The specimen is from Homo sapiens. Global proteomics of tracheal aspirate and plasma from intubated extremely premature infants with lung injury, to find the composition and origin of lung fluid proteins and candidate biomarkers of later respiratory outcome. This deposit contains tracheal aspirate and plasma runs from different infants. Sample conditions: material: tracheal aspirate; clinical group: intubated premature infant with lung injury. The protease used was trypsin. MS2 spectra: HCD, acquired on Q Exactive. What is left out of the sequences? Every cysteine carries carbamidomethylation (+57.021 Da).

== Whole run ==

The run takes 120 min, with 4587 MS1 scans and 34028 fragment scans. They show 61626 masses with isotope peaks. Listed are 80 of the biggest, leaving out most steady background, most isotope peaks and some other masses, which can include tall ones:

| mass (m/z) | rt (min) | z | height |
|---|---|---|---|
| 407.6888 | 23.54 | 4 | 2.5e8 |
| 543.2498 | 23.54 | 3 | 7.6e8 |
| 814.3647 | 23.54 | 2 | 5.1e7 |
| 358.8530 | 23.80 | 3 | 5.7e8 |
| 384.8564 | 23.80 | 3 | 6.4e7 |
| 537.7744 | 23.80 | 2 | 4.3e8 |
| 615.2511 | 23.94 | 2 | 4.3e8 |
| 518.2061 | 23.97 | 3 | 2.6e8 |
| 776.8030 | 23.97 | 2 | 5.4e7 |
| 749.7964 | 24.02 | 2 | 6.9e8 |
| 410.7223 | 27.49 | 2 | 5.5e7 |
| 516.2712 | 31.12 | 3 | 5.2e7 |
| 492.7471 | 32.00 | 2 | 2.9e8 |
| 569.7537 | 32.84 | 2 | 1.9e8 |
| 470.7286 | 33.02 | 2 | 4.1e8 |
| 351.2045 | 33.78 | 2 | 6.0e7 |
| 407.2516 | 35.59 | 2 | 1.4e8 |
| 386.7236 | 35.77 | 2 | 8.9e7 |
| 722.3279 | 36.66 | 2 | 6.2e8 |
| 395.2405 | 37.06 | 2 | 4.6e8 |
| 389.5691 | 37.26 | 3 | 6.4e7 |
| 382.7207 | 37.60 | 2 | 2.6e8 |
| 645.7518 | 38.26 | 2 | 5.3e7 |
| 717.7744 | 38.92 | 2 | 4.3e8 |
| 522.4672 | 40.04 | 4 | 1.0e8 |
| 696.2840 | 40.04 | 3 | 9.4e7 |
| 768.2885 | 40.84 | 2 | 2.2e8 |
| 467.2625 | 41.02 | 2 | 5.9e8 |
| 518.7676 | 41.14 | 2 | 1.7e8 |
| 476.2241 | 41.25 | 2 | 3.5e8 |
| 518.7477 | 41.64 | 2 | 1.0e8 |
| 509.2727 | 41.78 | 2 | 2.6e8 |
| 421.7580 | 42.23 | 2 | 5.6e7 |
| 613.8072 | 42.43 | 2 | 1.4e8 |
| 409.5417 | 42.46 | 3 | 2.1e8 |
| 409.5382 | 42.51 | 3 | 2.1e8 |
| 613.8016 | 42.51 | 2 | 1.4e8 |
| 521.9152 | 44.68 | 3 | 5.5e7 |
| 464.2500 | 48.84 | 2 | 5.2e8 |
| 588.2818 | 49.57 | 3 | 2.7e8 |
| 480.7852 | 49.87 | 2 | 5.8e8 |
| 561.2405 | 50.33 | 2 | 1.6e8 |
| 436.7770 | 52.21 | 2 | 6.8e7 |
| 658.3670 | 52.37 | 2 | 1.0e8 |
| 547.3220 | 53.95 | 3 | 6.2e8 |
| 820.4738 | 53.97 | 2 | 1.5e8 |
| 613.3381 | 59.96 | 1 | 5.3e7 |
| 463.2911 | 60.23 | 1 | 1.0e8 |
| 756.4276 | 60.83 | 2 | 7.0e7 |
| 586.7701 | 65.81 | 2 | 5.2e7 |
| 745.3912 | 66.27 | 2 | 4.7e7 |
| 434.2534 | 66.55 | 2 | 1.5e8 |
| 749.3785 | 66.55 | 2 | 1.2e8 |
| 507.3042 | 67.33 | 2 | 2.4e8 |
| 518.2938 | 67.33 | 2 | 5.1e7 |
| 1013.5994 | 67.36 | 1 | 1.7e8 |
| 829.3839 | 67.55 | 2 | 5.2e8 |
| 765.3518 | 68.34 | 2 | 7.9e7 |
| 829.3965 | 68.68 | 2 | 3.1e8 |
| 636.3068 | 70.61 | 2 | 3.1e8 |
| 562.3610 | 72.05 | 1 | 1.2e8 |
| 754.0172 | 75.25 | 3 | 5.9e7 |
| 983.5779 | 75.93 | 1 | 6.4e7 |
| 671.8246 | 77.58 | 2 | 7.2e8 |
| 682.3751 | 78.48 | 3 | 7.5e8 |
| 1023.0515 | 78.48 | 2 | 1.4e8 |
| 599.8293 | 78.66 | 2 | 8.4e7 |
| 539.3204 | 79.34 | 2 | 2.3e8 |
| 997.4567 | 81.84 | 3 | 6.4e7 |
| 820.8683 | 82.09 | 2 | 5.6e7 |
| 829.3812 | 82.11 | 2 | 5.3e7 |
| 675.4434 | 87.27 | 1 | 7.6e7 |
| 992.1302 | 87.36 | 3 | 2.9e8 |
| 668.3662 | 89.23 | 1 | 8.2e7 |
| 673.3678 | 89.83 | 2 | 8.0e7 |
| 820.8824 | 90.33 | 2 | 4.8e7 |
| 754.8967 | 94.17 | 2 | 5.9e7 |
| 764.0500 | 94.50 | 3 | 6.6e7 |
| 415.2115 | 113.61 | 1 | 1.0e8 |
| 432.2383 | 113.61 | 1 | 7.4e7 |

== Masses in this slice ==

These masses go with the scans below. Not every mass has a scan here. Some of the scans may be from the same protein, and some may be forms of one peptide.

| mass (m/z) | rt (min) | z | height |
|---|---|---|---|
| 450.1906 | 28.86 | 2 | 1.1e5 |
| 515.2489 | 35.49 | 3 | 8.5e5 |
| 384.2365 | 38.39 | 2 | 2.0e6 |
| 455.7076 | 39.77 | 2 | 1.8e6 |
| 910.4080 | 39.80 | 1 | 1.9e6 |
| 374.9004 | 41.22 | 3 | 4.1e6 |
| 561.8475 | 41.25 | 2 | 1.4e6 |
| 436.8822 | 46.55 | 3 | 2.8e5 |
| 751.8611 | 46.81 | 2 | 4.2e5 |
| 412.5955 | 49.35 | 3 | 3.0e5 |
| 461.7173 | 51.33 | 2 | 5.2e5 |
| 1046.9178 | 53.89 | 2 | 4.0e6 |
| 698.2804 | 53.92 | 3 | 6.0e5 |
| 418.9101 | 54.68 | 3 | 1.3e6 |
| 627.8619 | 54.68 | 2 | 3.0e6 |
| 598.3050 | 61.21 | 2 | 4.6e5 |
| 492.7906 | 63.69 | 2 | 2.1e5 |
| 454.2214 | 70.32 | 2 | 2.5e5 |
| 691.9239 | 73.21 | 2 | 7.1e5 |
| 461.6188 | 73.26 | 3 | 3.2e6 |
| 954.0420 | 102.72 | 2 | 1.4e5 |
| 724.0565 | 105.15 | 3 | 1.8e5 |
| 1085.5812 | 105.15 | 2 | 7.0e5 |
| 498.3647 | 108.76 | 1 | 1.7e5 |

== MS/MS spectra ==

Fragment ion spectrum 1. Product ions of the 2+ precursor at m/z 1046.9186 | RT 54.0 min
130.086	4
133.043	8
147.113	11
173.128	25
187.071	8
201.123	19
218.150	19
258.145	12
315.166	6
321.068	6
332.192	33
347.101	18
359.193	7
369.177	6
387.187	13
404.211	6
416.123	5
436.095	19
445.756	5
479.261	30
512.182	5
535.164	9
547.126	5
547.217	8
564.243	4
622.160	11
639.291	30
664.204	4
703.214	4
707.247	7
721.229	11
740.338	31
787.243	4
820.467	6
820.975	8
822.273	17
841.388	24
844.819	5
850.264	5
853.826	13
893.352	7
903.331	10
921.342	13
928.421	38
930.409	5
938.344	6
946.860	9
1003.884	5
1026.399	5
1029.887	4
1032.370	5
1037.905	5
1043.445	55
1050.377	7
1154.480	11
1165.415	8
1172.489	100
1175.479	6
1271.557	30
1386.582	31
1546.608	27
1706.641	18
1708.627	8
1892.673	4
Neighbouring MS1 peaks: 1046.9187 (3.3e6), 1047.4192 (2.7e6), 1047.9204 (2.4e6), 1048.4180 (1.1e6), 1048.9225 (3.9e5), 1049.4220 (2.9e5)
Interpreted peaks:
y1 +K: 147.113
y2 +A: 218.150
y3 +N: 332.192
y4 +F: 479.261
y5 +C: 639.291
y6 +T: 740.338
y7 +T: 841.388
y8 +S: 928.421
y9 +D: 1043.445
y10 +E: 1172.489
y11 +V: 1271.557
y12 +D: 1386.582
y13 +C: 1546.608
y14 +C: 1706.641
y14++: 853.826
y16++ +GE: 946.860
b2 +SL: 201.123
b3 +G: 258.145
b4 +E: 387.187
b5 +C: 547.217
b6 +C: 707.247
b7 +D: 822.273
b8 +V: 921.342
b9 +E: 1050.377
b10 +D: 1165.415
y1-NH3: 130.086
y3-NH3: 315.166
y10-H2O: 1154.480
y14-H2O++: 844.819
y16-NH3++: 938.344
b4-H2O: 369.177
b8-H2O: 903.331
b9-H2O: 1032.370
a2: 173.128
a4: 359.193
a8: 893.352
precursor-H2O++: 1037.905
internal GE: 187.071
internal CC: 321.068
internal GEC: 347.101
internal CCD: 436.095
internal CCDV: 535.164
C(cam) immonium: 133.043
Peptide candidates:
#1 SLGECCDVEDSTTCFNAK (prob. 99%)
Protein: Vitamin D-binding protein (GC, P02774)

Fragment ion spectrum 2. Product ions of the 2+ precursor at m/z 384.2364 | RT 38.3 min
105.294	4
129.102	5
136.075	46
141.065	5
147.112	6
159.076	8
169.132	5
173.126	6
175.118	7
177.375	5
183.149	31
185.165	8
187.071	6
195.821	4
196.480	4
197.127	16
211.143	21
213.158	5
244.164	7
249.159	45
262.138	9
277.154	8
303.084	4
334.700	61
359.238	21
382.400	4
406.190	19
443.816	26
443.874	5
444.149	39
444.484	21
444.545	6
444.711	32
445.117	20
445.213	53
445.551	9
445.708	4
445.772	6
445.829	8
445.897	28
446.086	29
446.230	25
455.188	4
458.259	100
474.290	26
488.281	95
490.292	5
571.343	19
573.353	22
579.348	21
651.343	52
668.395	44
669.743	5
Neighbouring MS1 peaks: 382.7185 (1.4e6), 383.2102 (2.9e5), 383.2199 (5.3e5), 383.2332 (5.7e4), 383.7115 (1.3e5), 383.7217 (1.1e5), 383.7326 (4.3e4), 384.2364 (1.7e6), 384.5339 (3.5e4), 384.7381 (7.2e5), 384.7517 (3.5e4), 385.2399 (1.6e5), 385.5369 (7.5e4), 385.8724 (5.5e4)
Interpreted peaks:
y1 +K: 147.112
y2 +D: 262.138
y4 +PV: 458.259
y5 +L: 571.343
y6 +P: 668.395
y6++: 334.700
b2 +VP: 197.127
y1-H2O: 129.102
a2: 169.132
Peptide candidates:
#1 VPLPVDK (prob. 95%)
Protein: Secretoglobin family 3A member 2 (SCGB3A2, Q96PL1)

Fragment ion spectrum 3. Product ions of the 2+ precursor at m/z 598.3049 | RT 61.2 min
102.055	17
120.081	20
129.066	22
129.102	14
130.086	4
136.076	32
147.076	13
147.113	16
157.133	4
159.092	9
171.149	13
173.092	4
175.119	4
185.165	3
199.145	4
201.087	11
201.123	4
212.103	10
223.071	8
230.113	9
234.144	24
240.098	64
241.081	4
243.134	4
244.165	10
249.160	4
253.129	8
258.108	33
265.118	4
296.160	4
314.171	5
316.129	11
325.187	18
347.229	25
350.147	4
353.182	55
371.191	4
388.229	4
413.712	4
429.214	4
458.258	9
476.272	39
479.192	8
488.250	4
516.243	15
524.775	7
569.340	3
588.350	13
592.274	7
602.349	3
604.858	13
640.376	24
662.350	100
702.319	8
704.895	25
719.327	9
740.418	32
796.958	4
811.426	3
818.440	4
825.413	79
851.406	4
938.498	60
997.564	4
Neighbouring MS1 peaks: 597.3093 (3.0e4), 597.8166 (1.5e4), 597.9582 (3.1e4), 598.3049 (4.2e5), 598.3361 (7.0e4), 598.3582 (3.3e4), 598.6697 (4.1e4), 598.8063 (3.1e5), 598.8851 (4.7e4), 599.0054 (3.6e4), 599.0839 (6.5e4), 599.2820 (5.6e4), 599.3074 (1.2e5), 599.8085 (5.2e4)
Interpreted peaks:
y1 +K: 147.113
y2 +S: 234.144
y3 +L: 347.229
y4 +E: 476.272
y5 +W: 662.350
y6 +Y: 825.413
y7 +L: 938.498
b2 +EQ: 258.108
b3 +L: 371.191
y1-H2O: 129.102
y1-NH3: 130.086
y4-H2O: 458.258
y8-H2O++: 524.775
b2-H2O: 240.098
b2-NH3: 241.081
b3-H2O: 353.182
b4-H2O: 516.243
b5-H2O: 702.319
a1: 102.055
a2: 230.113
internal LS: 201.123
internal EL: 243.134
internal WE: 316.129
internal YW: 350.147
internal WEL: 429.214
internal YWE: 479.192
internal LYWE: 592.274
Y immonium: 136.076
W immonium: 159.092
Peptide candidates:
#1 EQLYWELSK (prob. 99%)
Protein: Mucin-16 (MUC16, Q8WXI7)

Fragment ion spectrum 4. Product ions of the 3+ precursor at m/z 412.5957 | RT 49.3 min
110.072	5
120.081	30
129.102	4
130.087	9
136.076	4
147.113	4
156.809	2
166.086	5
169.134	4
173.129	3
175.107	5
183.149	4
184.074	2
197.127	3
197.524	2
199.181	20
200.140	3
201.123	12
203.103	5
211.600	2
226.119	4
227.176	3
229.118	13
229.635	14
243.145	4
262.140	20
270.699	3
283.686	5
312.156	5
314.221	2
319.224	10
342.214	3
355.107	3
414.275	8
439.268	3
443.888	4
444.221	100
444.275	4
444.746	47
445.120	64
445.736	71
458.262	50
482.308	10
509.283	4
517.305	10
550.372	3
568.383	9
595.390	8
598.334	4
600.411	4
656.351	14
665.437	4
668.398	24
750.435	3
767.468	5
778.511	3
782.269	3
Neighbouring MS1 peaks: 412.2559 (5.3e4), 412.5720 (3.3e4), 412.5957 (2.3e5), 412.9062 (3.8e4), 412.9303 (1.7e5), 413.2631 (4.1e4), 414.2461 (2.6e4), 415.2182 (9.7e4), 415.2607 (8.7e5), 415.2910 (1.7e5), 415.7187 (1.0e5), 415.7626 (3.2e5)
Against scan 2, the neutral mass is about 468.31 Da heavier. Recurring here: scan 2's y1, y2, y4 and y6. Moved by the same mass: that scan's b2 to 665.437 (b6 here).
Interpreted peaks:
y1 +K: 147.113
y2 +D: 262.140
y4 +PV: 458.262
y4++: 229.635
y6 +PL: 668.398
y7 +V: 767.468
b2 +LI: 227.176
b5 +NKV: 568.383
b6 +P: 665.437
y1-H2O: 129.102
y1-NH3: 130.087
y7-NH3: 750.435
b5-H2O: 550.372
a2: 199.181
internal PVD: 312.156
internal NKV: 342.214
internal NKVP: 439.268
Peptide candidates:
#1 LINKVPLPVDK (prob. 99%)
Protein: Secretoglobin family 3A member 2 (SCGB3A2, Q96PL1)

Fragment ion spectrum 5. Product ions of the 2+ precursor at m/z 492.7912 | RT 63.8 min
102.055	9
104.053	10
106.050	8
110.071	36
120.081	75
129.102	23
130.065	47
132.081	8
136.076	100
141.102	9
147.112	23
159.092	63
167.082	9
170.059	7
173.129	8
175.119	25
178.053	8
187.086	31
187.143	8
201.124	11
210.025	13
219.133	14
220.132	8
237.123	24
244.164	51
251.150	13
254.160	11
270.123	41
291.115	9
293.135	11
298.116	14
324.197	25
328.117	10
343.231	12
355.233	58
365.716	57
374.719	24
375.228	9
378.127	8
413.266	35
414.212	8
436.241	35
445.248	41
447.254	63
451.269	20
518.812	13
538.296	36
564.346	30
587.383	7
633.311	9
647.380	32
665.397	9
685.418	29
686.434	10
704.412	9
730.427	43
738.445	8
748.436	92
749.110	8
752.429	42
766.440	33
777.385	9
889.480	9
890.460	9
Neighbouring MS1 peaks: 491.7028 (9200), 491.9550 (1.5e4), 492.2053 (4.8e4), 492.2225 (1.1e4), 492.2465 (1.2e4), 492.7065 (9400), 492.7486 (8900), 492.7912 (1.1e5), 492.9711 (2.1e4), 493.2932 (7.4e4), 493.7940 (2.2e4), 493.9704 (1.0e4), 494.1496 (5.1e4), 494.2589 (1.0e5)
Interpreted peaks:
y1 +S: 106.050
y2 +L: 219.133
b2 +HL: 251.150
b4 +SL: 451.269
b5 +L: 564.346
b6 +T: 665.397
b7 +T: 766.440
y2-H2O: 201.124
b6-H2O: 647.380
b6-H2O++: 324.197
b7-H2O: 748.436
b7-H2O++: 374.719
a7: 738.445
H immonium: 110.071
Peptide candidates:
#1 HLSLLTTLS (prob. 99%)
Protein: Vitamin D-binding protein (GC, P02774)

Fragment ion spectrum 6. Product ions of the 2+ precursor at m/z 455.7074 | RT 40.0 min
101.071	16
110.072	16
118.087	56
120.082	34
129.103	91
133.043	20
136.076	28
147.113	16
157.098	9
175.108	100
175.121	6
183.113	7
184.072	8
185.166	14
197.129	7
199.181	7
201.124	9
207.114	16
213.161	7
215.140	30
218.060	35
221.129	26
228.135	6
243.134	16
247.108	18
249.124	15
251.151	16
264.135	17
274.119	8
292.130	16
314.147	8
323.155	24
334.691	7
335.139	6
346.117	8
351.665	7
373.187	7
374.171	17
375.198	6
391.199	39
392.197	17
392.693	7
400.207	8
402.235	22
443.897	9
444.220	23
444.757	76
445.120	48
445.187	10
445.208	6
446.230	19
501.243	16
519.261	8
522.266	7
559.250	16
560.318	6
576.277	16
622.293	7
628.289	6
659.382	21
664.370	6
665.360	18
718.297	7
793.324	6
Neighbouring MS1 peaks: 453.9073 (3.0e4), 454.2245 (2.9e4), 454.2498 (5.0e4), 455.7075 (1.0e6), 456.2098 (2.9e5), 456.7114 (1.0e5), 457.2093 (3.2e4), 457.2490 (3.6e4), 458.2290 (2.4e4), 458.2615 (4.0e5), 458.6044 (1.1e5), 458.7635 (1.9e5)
Interpreted peaks:
y1 +V: 118.087
y2 +G: 175.108
y3 +C: 335.139
b2 +QY: 292.130
b3 +V: 391.199
b4 +Q: 519.261
b5 +G: 576.277
b7 +CG: 793.324
y2-H2O: 157.098
b2-H2O: 274.119
b3-H2O: 373.187
b3-NH3: 374.171
b4-H2O: 501.243
b5-NH3: 559.250
b6-H2O: 718.297
a1: 101.071
a2: 264.135
internal QGC: 346.117
internal VQGC: 445.187
C(cam) immonium: 133.043
Y immonium: 136.076
Peptide candidates:
#1 QYVQGCGV (prob. 99%)
Protein: Lysozyme C (LYZ, P61626)

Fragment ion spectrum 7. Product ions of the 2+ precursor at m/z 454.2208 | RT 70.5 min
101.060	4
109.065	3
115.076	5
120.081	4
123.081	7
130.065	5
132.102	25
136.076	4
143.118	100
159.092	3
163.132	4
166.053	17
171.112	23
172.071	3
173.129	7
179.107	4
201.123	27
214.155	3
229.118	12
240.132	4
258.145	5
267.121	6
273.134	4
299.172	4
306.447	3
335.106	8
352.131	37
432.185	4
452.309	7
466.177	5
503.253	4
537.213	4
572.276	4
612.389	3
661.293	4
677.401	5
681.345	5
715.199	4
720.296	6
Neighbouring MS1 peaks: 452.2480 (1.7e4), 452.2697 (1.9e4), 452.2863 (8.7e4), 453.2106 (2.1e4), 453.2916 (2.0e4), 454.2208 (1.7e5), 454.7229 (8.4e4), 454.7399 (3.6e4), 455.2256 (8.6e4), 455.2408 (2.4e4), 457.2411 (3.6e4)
Interpreted peaks:
y1 +M(+15.99): 166.053
y2 +W: 352.131
y3 +N: 466.177
y4 +A: 537.213
b2 +GI: 171.112
b3 +S: 258.145
y6-NH3: 720.296
b3-H2O: 240.132
a2: 143.118
internal IS-CO: 173.129
internal IS: 201.123
internal LAN: 299.172
W immonium: 159.092
Peptide candidates:
#1 GISLANWM(+15.99) (prob. 99%)
Protein: Lysozyme C (LYZ, P61626)

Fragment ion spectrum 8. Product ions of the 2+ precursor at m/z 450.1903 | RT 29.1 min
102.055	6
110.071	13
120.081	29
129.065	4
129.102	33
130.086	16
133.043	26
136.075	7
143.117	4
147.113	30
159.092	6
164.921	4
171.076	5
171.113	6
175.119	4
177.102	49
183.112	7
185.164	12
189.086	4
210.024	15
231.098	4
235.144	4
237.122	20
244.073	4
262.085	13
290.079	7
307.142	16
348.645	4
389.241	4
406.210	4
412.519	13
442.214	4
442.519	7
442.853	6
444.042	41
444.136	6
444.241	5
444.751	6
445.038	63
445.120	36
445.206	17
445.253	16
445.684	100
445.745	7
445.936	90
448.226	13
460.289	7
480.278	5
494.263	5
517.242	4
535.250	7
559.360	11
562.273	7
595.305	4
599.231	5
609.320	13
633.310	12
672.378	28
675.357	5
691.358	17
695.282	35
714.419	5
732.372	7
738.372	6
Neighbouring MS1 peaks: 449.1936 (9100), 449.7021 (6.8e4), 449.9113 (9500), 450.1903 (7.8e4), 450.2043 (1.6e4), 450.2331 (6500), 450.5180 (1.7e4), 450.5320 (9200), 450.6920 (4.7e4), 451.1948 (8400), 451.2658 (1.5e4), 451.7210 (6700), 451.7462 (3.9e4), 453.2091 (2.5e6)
Interpreted peaks:
y1 +K: 147.113
y2 +C: 307.142
y3 +V: 406.210
y4 +E: 535.250
y5 +C: 695.282
y1-H2O: 129.102
y1-NH3: 130.086
y4-H2O: 517.242
a2: 177.102
E immonium: 102.055
F immonium: 120.081
C(cam) immonium: 133.043
Peptide candidates:
#1 GFCEVCK (prob. 90%)
Protein: Prosaposin (PSAP, P07602)

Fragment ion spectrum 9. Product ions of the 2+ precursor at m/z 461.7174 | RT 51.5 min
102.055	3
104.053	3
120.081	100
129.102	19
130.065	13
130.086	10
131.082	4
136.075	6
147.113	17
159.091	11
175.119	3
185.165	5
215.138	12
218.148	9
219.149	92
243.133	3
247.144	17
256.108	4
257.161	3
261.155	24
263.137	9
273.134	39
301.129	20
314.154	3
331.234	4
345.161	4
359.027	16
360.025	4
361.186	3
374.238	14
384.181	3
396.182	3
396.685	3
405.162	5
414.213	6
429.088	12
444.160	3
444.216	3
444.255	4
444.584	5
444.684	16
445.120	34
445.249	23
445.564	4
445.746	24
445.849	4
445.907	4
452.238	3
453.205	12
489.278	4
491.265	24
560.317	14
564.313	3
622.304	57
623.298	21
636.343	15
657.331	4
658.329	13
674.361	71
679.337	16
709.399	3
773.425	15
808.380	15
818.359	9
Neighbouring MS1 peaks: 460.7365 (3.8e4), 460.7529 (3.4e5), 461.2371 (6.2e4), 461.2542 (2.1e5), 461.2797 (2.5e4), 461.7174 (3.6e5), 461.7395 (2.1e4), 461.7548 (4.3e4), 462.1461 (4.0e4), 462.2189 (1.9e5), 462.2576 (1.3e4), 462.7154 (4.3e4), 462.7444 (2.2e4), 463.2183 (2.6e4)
Interpreted peaks:
y1 +K: 147.113
y2 +A: 218.148
y3 +L: 331.234
y4 +C: 491.265
y5 +M: 622.304
y6 +W: 808.380
b2 +NW: 301.129
y1-H2O: 129.102
y1-NH3: 130.086
y6-NH3++: 396.182
a2: 273.134
precursor-NH3++: 453.205
internal CLA: 345.161
internal MCL: 405.162
M immonium: 104.053
W immonium: 159.091
Peptide candidates:
#1 NWMCLAK (prob. 99%)
Protein: Lysozyme C (LYZ, P61626)

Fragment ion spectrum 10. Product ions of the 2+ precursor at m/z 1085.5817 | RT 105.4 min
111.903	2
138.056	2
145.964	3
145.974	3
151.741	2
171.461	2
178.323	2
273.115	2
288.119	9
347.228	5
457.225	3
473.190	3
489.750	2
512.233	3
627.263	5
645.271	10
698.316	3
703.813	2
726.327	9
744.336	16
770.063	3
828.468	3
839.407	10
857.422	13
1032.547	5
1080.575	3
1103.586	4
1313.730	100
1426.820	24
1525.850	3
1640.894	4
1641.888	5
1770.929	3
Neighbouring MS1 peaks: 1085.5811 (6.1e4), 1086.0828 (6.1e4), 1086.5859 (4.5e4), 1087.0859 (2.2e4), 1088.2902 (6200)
Interpreted peaks:
y3 +LSK: 347.228
y9: 1032.547
y10 +A: 1103.586
y12 +PL: 1313.730
y13 +L: 1426.820
y15 +DV: 1640.894
b3 +TAD: 288.119
b6 +LED: 645.271
b7 +V: 744.336
b8 +L: 857.422
b5-H2O: 512.233
b6-H2O: 627.263
b7-H2O: 726.327
b8-H2O: 839.407
internal LEDV: 457.225
internal DLED: 473.190
y15 13C: 1641.888
Peptide candidates:
#1 TADLEDVLPLAEDITNILSK (prob. 90%)
Protein: Vitamin D-binding protein (GC, P02774)

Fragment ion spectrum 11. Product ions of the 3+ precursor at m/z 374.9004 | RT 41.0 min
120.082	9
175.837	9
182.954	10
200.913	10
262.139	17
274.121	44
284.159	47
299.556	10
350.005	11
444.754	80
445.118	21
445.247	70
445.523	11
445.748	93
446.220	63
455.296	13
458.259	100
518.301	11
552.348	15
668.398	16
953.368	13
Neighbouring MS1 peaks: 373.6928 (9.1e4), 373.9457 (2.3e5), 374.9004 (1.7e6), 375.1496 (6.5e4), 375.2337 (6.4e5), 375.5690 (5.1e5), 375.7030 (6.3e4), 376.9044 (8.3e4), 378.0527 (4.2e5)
Compared with scan 4, the neutral mass is about 113.09 Da lighter. Shared peaks include that scan's y2, y4 and y6. Shifted by that mass: that scan's b5 to 455.296 (b4 here), b6 to 552.348 (b5 here).
Interpreted peaks:
y2 +DK: 262.139
y4 +PV: 458.259
y6 +PL: 668.398
b4: 455.296
b5 +P: 552.348
Peptide candidates:
#1 INKVPLPVDK (prob. 90%)
Protein: Secretoglobin family 3A member 2 (SCGB3A2, Q96PL1)

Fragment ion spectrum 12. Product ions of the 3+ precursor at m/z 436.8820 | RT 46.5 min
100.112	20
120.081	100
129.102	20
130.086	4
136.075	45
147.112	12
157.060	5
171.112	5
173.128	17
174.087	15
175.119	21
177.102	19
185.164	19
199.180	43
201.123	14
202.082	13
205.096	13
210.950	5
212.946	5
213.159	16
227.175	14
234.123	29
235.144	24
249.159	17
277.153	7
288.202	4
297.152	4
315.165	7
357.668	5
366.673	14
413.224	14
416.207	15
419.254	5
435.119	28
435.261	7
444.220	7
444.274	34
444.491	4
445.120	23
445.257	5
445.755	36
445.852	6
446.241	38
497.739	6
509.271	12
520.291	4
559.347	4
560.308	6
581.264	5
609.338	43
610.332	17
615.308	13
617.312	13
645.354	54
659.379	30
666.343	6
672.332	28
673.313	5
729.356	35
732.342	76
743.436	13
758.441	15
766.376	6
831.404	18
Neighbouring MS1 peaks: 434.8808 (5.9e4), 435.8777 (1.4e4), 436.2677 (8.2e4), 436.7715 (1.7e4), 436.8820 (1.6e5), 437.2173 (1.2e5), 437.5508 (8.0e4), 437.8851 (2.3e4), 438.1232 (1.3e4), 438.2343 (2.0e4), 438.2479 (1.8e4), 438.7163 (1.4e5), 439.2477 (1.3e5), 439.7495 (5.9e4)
Interpreted peaks:
y1 +R: 175.119
y3 +TH: 413.224
y5 +GF: 617.312
y6 +N(+0.98): 732.342
y6++: 366.673
y7 +V: 831.404
y7++: 416.207
y8++ +Y: 497.739
b2 +NS: 202.082
b3 +L: 315.165
y6-H2O++: 357.668
b3-H2O: 297.152
a2: 174.087
F immonium: 120.081
Y immonium: 136.075
Peptide candidates:
#1 NSLYVN(+0.98)GFTHR (prob. 99%)
Protein: Mucin-16 (MUC16, Q8WXI7)

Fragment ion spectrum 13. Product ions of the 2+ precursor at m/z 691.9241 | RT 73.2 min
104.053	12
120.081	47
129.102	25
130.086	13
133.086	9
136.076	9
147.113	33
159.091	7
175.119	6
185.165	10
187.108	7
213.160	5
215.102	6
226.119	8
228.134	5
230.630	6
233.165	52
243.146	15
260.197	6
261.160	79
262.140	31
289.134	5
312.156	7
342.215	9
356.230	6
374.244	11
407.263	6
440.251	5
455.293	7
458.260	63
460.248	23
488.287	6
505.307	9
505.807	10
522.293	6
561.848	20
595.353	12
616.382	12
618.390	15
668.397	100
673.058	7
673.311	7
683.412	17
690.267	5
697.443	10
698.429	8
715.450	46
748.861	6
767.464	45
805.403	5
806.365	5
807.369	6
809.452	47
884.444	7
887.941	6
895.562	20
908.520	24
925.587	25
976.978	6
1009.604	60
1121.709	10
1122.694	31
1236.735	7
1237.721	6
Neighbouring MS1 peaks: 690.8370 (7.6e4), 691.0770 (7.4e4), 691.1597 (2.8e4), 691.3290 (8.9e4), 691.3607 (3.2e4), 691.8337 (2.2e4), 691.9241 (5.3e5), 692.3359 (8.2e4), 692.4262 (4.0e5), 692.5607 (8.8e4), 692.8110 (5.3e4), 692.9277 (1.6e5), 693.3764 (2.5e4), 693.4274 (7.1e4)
Compared with scan 4, this peptide measures about 147.07 Da heavier. Recurring here: scan 4's y1, y2, y4, y6 and y7. Moved by the same mass: scan 4's b2 to 374.244 (b3 here), b5 to 715.450 (b6 here).
Interpreted peaks:
y1 +K: 147.113
y2 +D: 262.140
y4 +PV: 458.260
y6 +PL: 668.397
y7 +V: 767.464
y8 +K: 895.562
y9 +N: 1009.604
y9++: 505.307
y10 +I: 1122.694
y10++: 561.848
y11++ +L: 618.390
b2 +FL: 261.160
b3 +I: 374.244
b4 +N: 488.287
b5 +K: 616.382
b6 +V: 715.450
b8 +PL: 925.587
b10 +PV: 1121.709
b11 +D: 1236.735
y1-H2O: 129.102
y1-NH3: 130.086
y4-H2O: 440.251
b3-H2O: 356.230
b6-H2O: 697.443
b6-NH3: 698.429
a2: 233.165
precursor-NH3++: 683.412
internal VD-CO: 187.108
internal VD: 215.102
internal IN: 228.134
internal NK: 243.146
internal PVD: 312.156
internal NKV: 342.215
internal VPLP: 407.263
internal PLPVD: 522.293
F immonium: 120.081
y9++ 13C: 505.807
Peptide candidates:
#1 FLINKVPLPVDK (prob. 99%)
Protein: Secretoglobin family 3A member 2 (SCGB3A2, Q96PL1)

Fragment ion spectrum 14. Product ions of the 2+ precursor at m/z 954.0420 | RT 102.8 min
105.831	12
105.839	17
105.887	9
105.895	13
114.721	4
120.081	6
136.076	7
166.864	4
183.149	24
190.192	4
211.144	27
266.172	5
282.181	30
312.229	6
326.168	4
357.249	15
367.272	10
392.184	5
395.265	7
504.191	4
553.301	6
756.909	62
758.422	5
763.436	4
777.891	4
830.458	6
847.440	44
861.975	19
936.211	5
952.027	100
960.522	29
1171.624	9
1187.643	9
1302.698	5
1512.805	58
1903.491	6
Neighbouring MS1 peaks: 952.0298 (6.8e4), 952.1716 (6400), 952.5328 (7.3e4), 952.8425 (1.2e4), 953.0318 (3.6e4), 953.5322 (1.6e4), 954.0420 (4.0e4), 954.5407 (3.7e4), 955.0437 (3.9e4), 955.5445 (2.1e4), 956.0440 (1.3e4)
Interpreted peaks:
y3 +PLK: 357.249
y7: 847.440
y8 +L: 960.522
y10 +NI: 1187.643
y13 +PLD: 1512.805
y13++: 756.909
y15++ +PL: 861.975
b3 +LAP: 282.181
b4 +L: 395.265
a4: 367.272
internal PL-CO: 183.149
internal PL: 211.144
internal PLD: 326.168
F immonium: 120.081
Peptide candidates:
#1 LAPLPLDNILPFMDPLK (prob. 99%)
Protein: Secretoglobin family 3A member 2 (SCGB3A2, Q96PL1)

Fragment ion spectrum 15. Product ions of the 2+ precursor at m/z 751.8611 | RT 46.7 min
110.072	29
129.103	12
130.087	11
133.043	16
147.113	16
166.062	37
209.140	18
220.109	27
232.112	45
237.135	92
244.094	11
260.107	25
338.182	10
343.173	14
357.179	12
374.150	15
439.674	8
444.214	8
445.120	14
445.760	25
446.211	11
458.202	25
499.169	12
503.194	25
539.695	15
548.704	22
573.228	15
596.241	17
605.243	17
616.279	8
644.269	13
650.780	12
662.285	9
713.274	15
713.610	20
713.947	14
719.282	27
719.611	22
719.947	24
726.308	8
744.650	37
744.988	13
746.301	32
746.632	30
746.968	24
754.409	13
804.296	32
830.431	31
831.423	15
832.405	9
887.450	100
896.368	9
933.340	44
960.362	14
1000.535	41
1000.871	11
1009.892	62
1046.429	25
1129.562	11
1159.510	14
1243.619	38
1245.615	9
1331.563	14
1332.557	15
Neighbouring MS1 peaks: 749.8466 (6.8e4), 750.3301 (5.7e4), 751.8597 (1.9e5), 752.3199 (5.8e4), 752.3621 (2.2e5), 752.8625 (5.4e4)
Interpreted peaks:
y1 +K: 147.113
y8: 830.431
y9 +G: 887.450
y10 +L: 1000.535
y12 +NE: 1243.619
b2 +CV: 260.107
b3 +N: 374.150
b4 +E: 503.194
b5 +L: 616.279
y1-H2O: 129.103
y1-NH3: 130.087
a1: 133.043
a2: 232.112
internal NEL: 357.179
Peptide candidates:
#1 CVNELGPEASEAVK (prob. 90%)
Protein: Secretoglobin family 3A member 2 (SCGB3A2, Q96PL1)

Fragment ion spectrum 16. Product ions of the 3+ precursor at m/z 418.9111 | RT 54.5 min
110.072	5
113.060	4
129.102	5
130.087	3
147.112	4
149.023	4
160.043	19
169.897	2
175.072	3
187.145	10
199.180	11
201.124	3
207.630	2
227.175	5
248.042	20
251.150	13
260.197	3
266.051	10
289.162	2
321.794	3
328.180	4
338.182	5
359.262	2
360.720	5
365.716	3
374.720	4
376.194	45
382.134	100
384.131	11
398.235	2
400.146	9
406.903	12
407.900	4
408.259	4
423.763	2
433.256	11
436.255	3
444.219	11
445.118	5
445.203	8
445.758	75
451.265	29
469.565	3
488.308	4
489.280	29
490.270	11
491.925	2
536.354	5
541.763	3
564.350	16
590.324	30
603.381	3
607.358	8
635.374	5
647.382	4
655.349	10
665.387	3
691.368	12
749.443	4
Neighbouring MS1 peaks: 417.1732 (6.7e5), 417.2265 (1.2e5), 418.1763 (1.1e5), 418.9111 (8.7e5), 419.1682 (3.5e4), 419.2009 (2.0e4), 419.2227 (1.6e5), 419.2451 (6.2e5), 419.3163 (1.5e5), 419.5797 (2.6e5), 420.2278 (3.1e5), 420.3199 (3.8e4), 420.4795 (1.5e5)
Relative to scan 5, the neutral mass is about 270.14 Da heavier. Shared peaks include that scan's b2, b4 and b5. Moved by the same mass: that scan's y1 to 376.194 (y3 here), y2 to 489.280 (y4 here).
Interpreted peaks:
y2 +NR: 289.162
y3 +S: 376.194
y4 +L: 489.280
y5 +T: 590.324
y6 +T: 691.368
b2 +HL: 251.150
b3 +S: 338.182
b4 +L: 451.265
b5 +L: 564.350
b4-H2O: 433.256
b6-H2O: 647.382
b7-H2O++: 374.720
a5: 536.354
H immonium: 110.072
Peptide candidates:
#1 HLSLLTTLSNR (prob. 99%)
Protein: Vitamin D-binding protein (GC, P02774)

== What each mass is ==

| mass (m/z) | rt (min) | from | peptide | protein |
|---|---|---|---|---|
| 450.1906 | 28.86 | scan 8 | GFCEVCK | PSAP |
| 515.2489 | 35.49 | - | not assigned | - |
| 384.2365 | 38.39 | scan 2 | VPLPVDK | SCGB3A2 |
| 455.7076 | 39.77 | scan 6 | QYVQGCGV | LYZ |
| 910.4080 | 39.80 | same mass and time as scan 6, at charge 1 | QYVQGCGV | LYZ |
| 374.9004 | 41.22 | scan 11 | INKVPLPVDK | SCGB3A2 |
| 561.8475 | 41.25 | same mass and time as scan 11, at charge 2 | INKVPLPVDK | SCGB3A2 |
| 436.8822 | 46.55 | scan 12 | NSLYVN(+0.98)GFTHR | MUC16 |
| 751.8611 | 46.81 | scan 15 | CVNELGPEASEAVK | SCGB3A2 |
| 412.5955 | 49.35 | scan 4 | LINKVPLPVDK | SCGB3A2 |
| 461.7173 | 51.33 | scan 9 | NWMCLAK | LYZ |
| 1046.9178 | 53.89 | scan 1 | SLGECCDVEDSTTCFNAK | GC |
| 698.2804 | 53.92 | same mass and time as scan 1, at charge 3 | SLGECCDVEDSTTCFNAK | GC |
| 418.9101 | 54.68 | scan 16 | HLSLLTTLSNR | GC |
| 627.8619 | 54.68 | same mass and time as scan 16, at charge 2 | HLSLLTTLSNR | GC |
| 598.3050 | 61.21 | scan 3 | EQLYWELSK | MUC16 |
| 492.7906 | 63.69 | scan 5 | HLSLLTTLS | GC |
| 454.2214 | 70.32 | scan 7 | GISLANWM(+15.99) | LYZ |
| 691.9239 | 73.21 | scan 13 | FLINKVPLPVDK | SCGB3A2 |
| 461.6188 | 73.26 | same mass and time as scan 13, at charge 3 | FLINKVPLPVDK | SCGB3A2 |
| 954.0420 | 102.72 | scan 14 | LAPLPLDNILPFMDPLK | SCGB3A2 |
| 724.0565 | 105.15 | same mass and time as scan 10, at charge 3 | TADLEDVLPLAEDITNILSK | GC |
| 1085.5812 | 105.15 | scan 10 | TADLEDVLPLAEDITNILSK | GC |
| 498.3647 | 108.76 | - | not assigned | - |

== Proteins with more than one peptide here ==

- Scans 1, 5, 10 and 16: 4 peptides of Vitamin D-binding protein (GC, P02774). These scans cover residues 208-218, 245-264 and 371-388 of its 474 residues.
- Scans 2, 4, 11, 13, 14 and 15: 6 peptides of Secretoglobin family 3A member 2 (SCGB3A2, Q96PL1). These scans cover residues 22-50 and 70-83 of its 93 residues.
- Scans 3 and 12: 2 peptides of Mucin-16 (MUC16, Q8WXI7). These scans cover residues 12184-12194 and 12316-12324 of its 14507 residues.
- Scans 6, 7 and 9: 3 peptides of Lysozyme C (LYZ, P61626). These scans cover residues 40-51 and 141-148 of its 148 residues.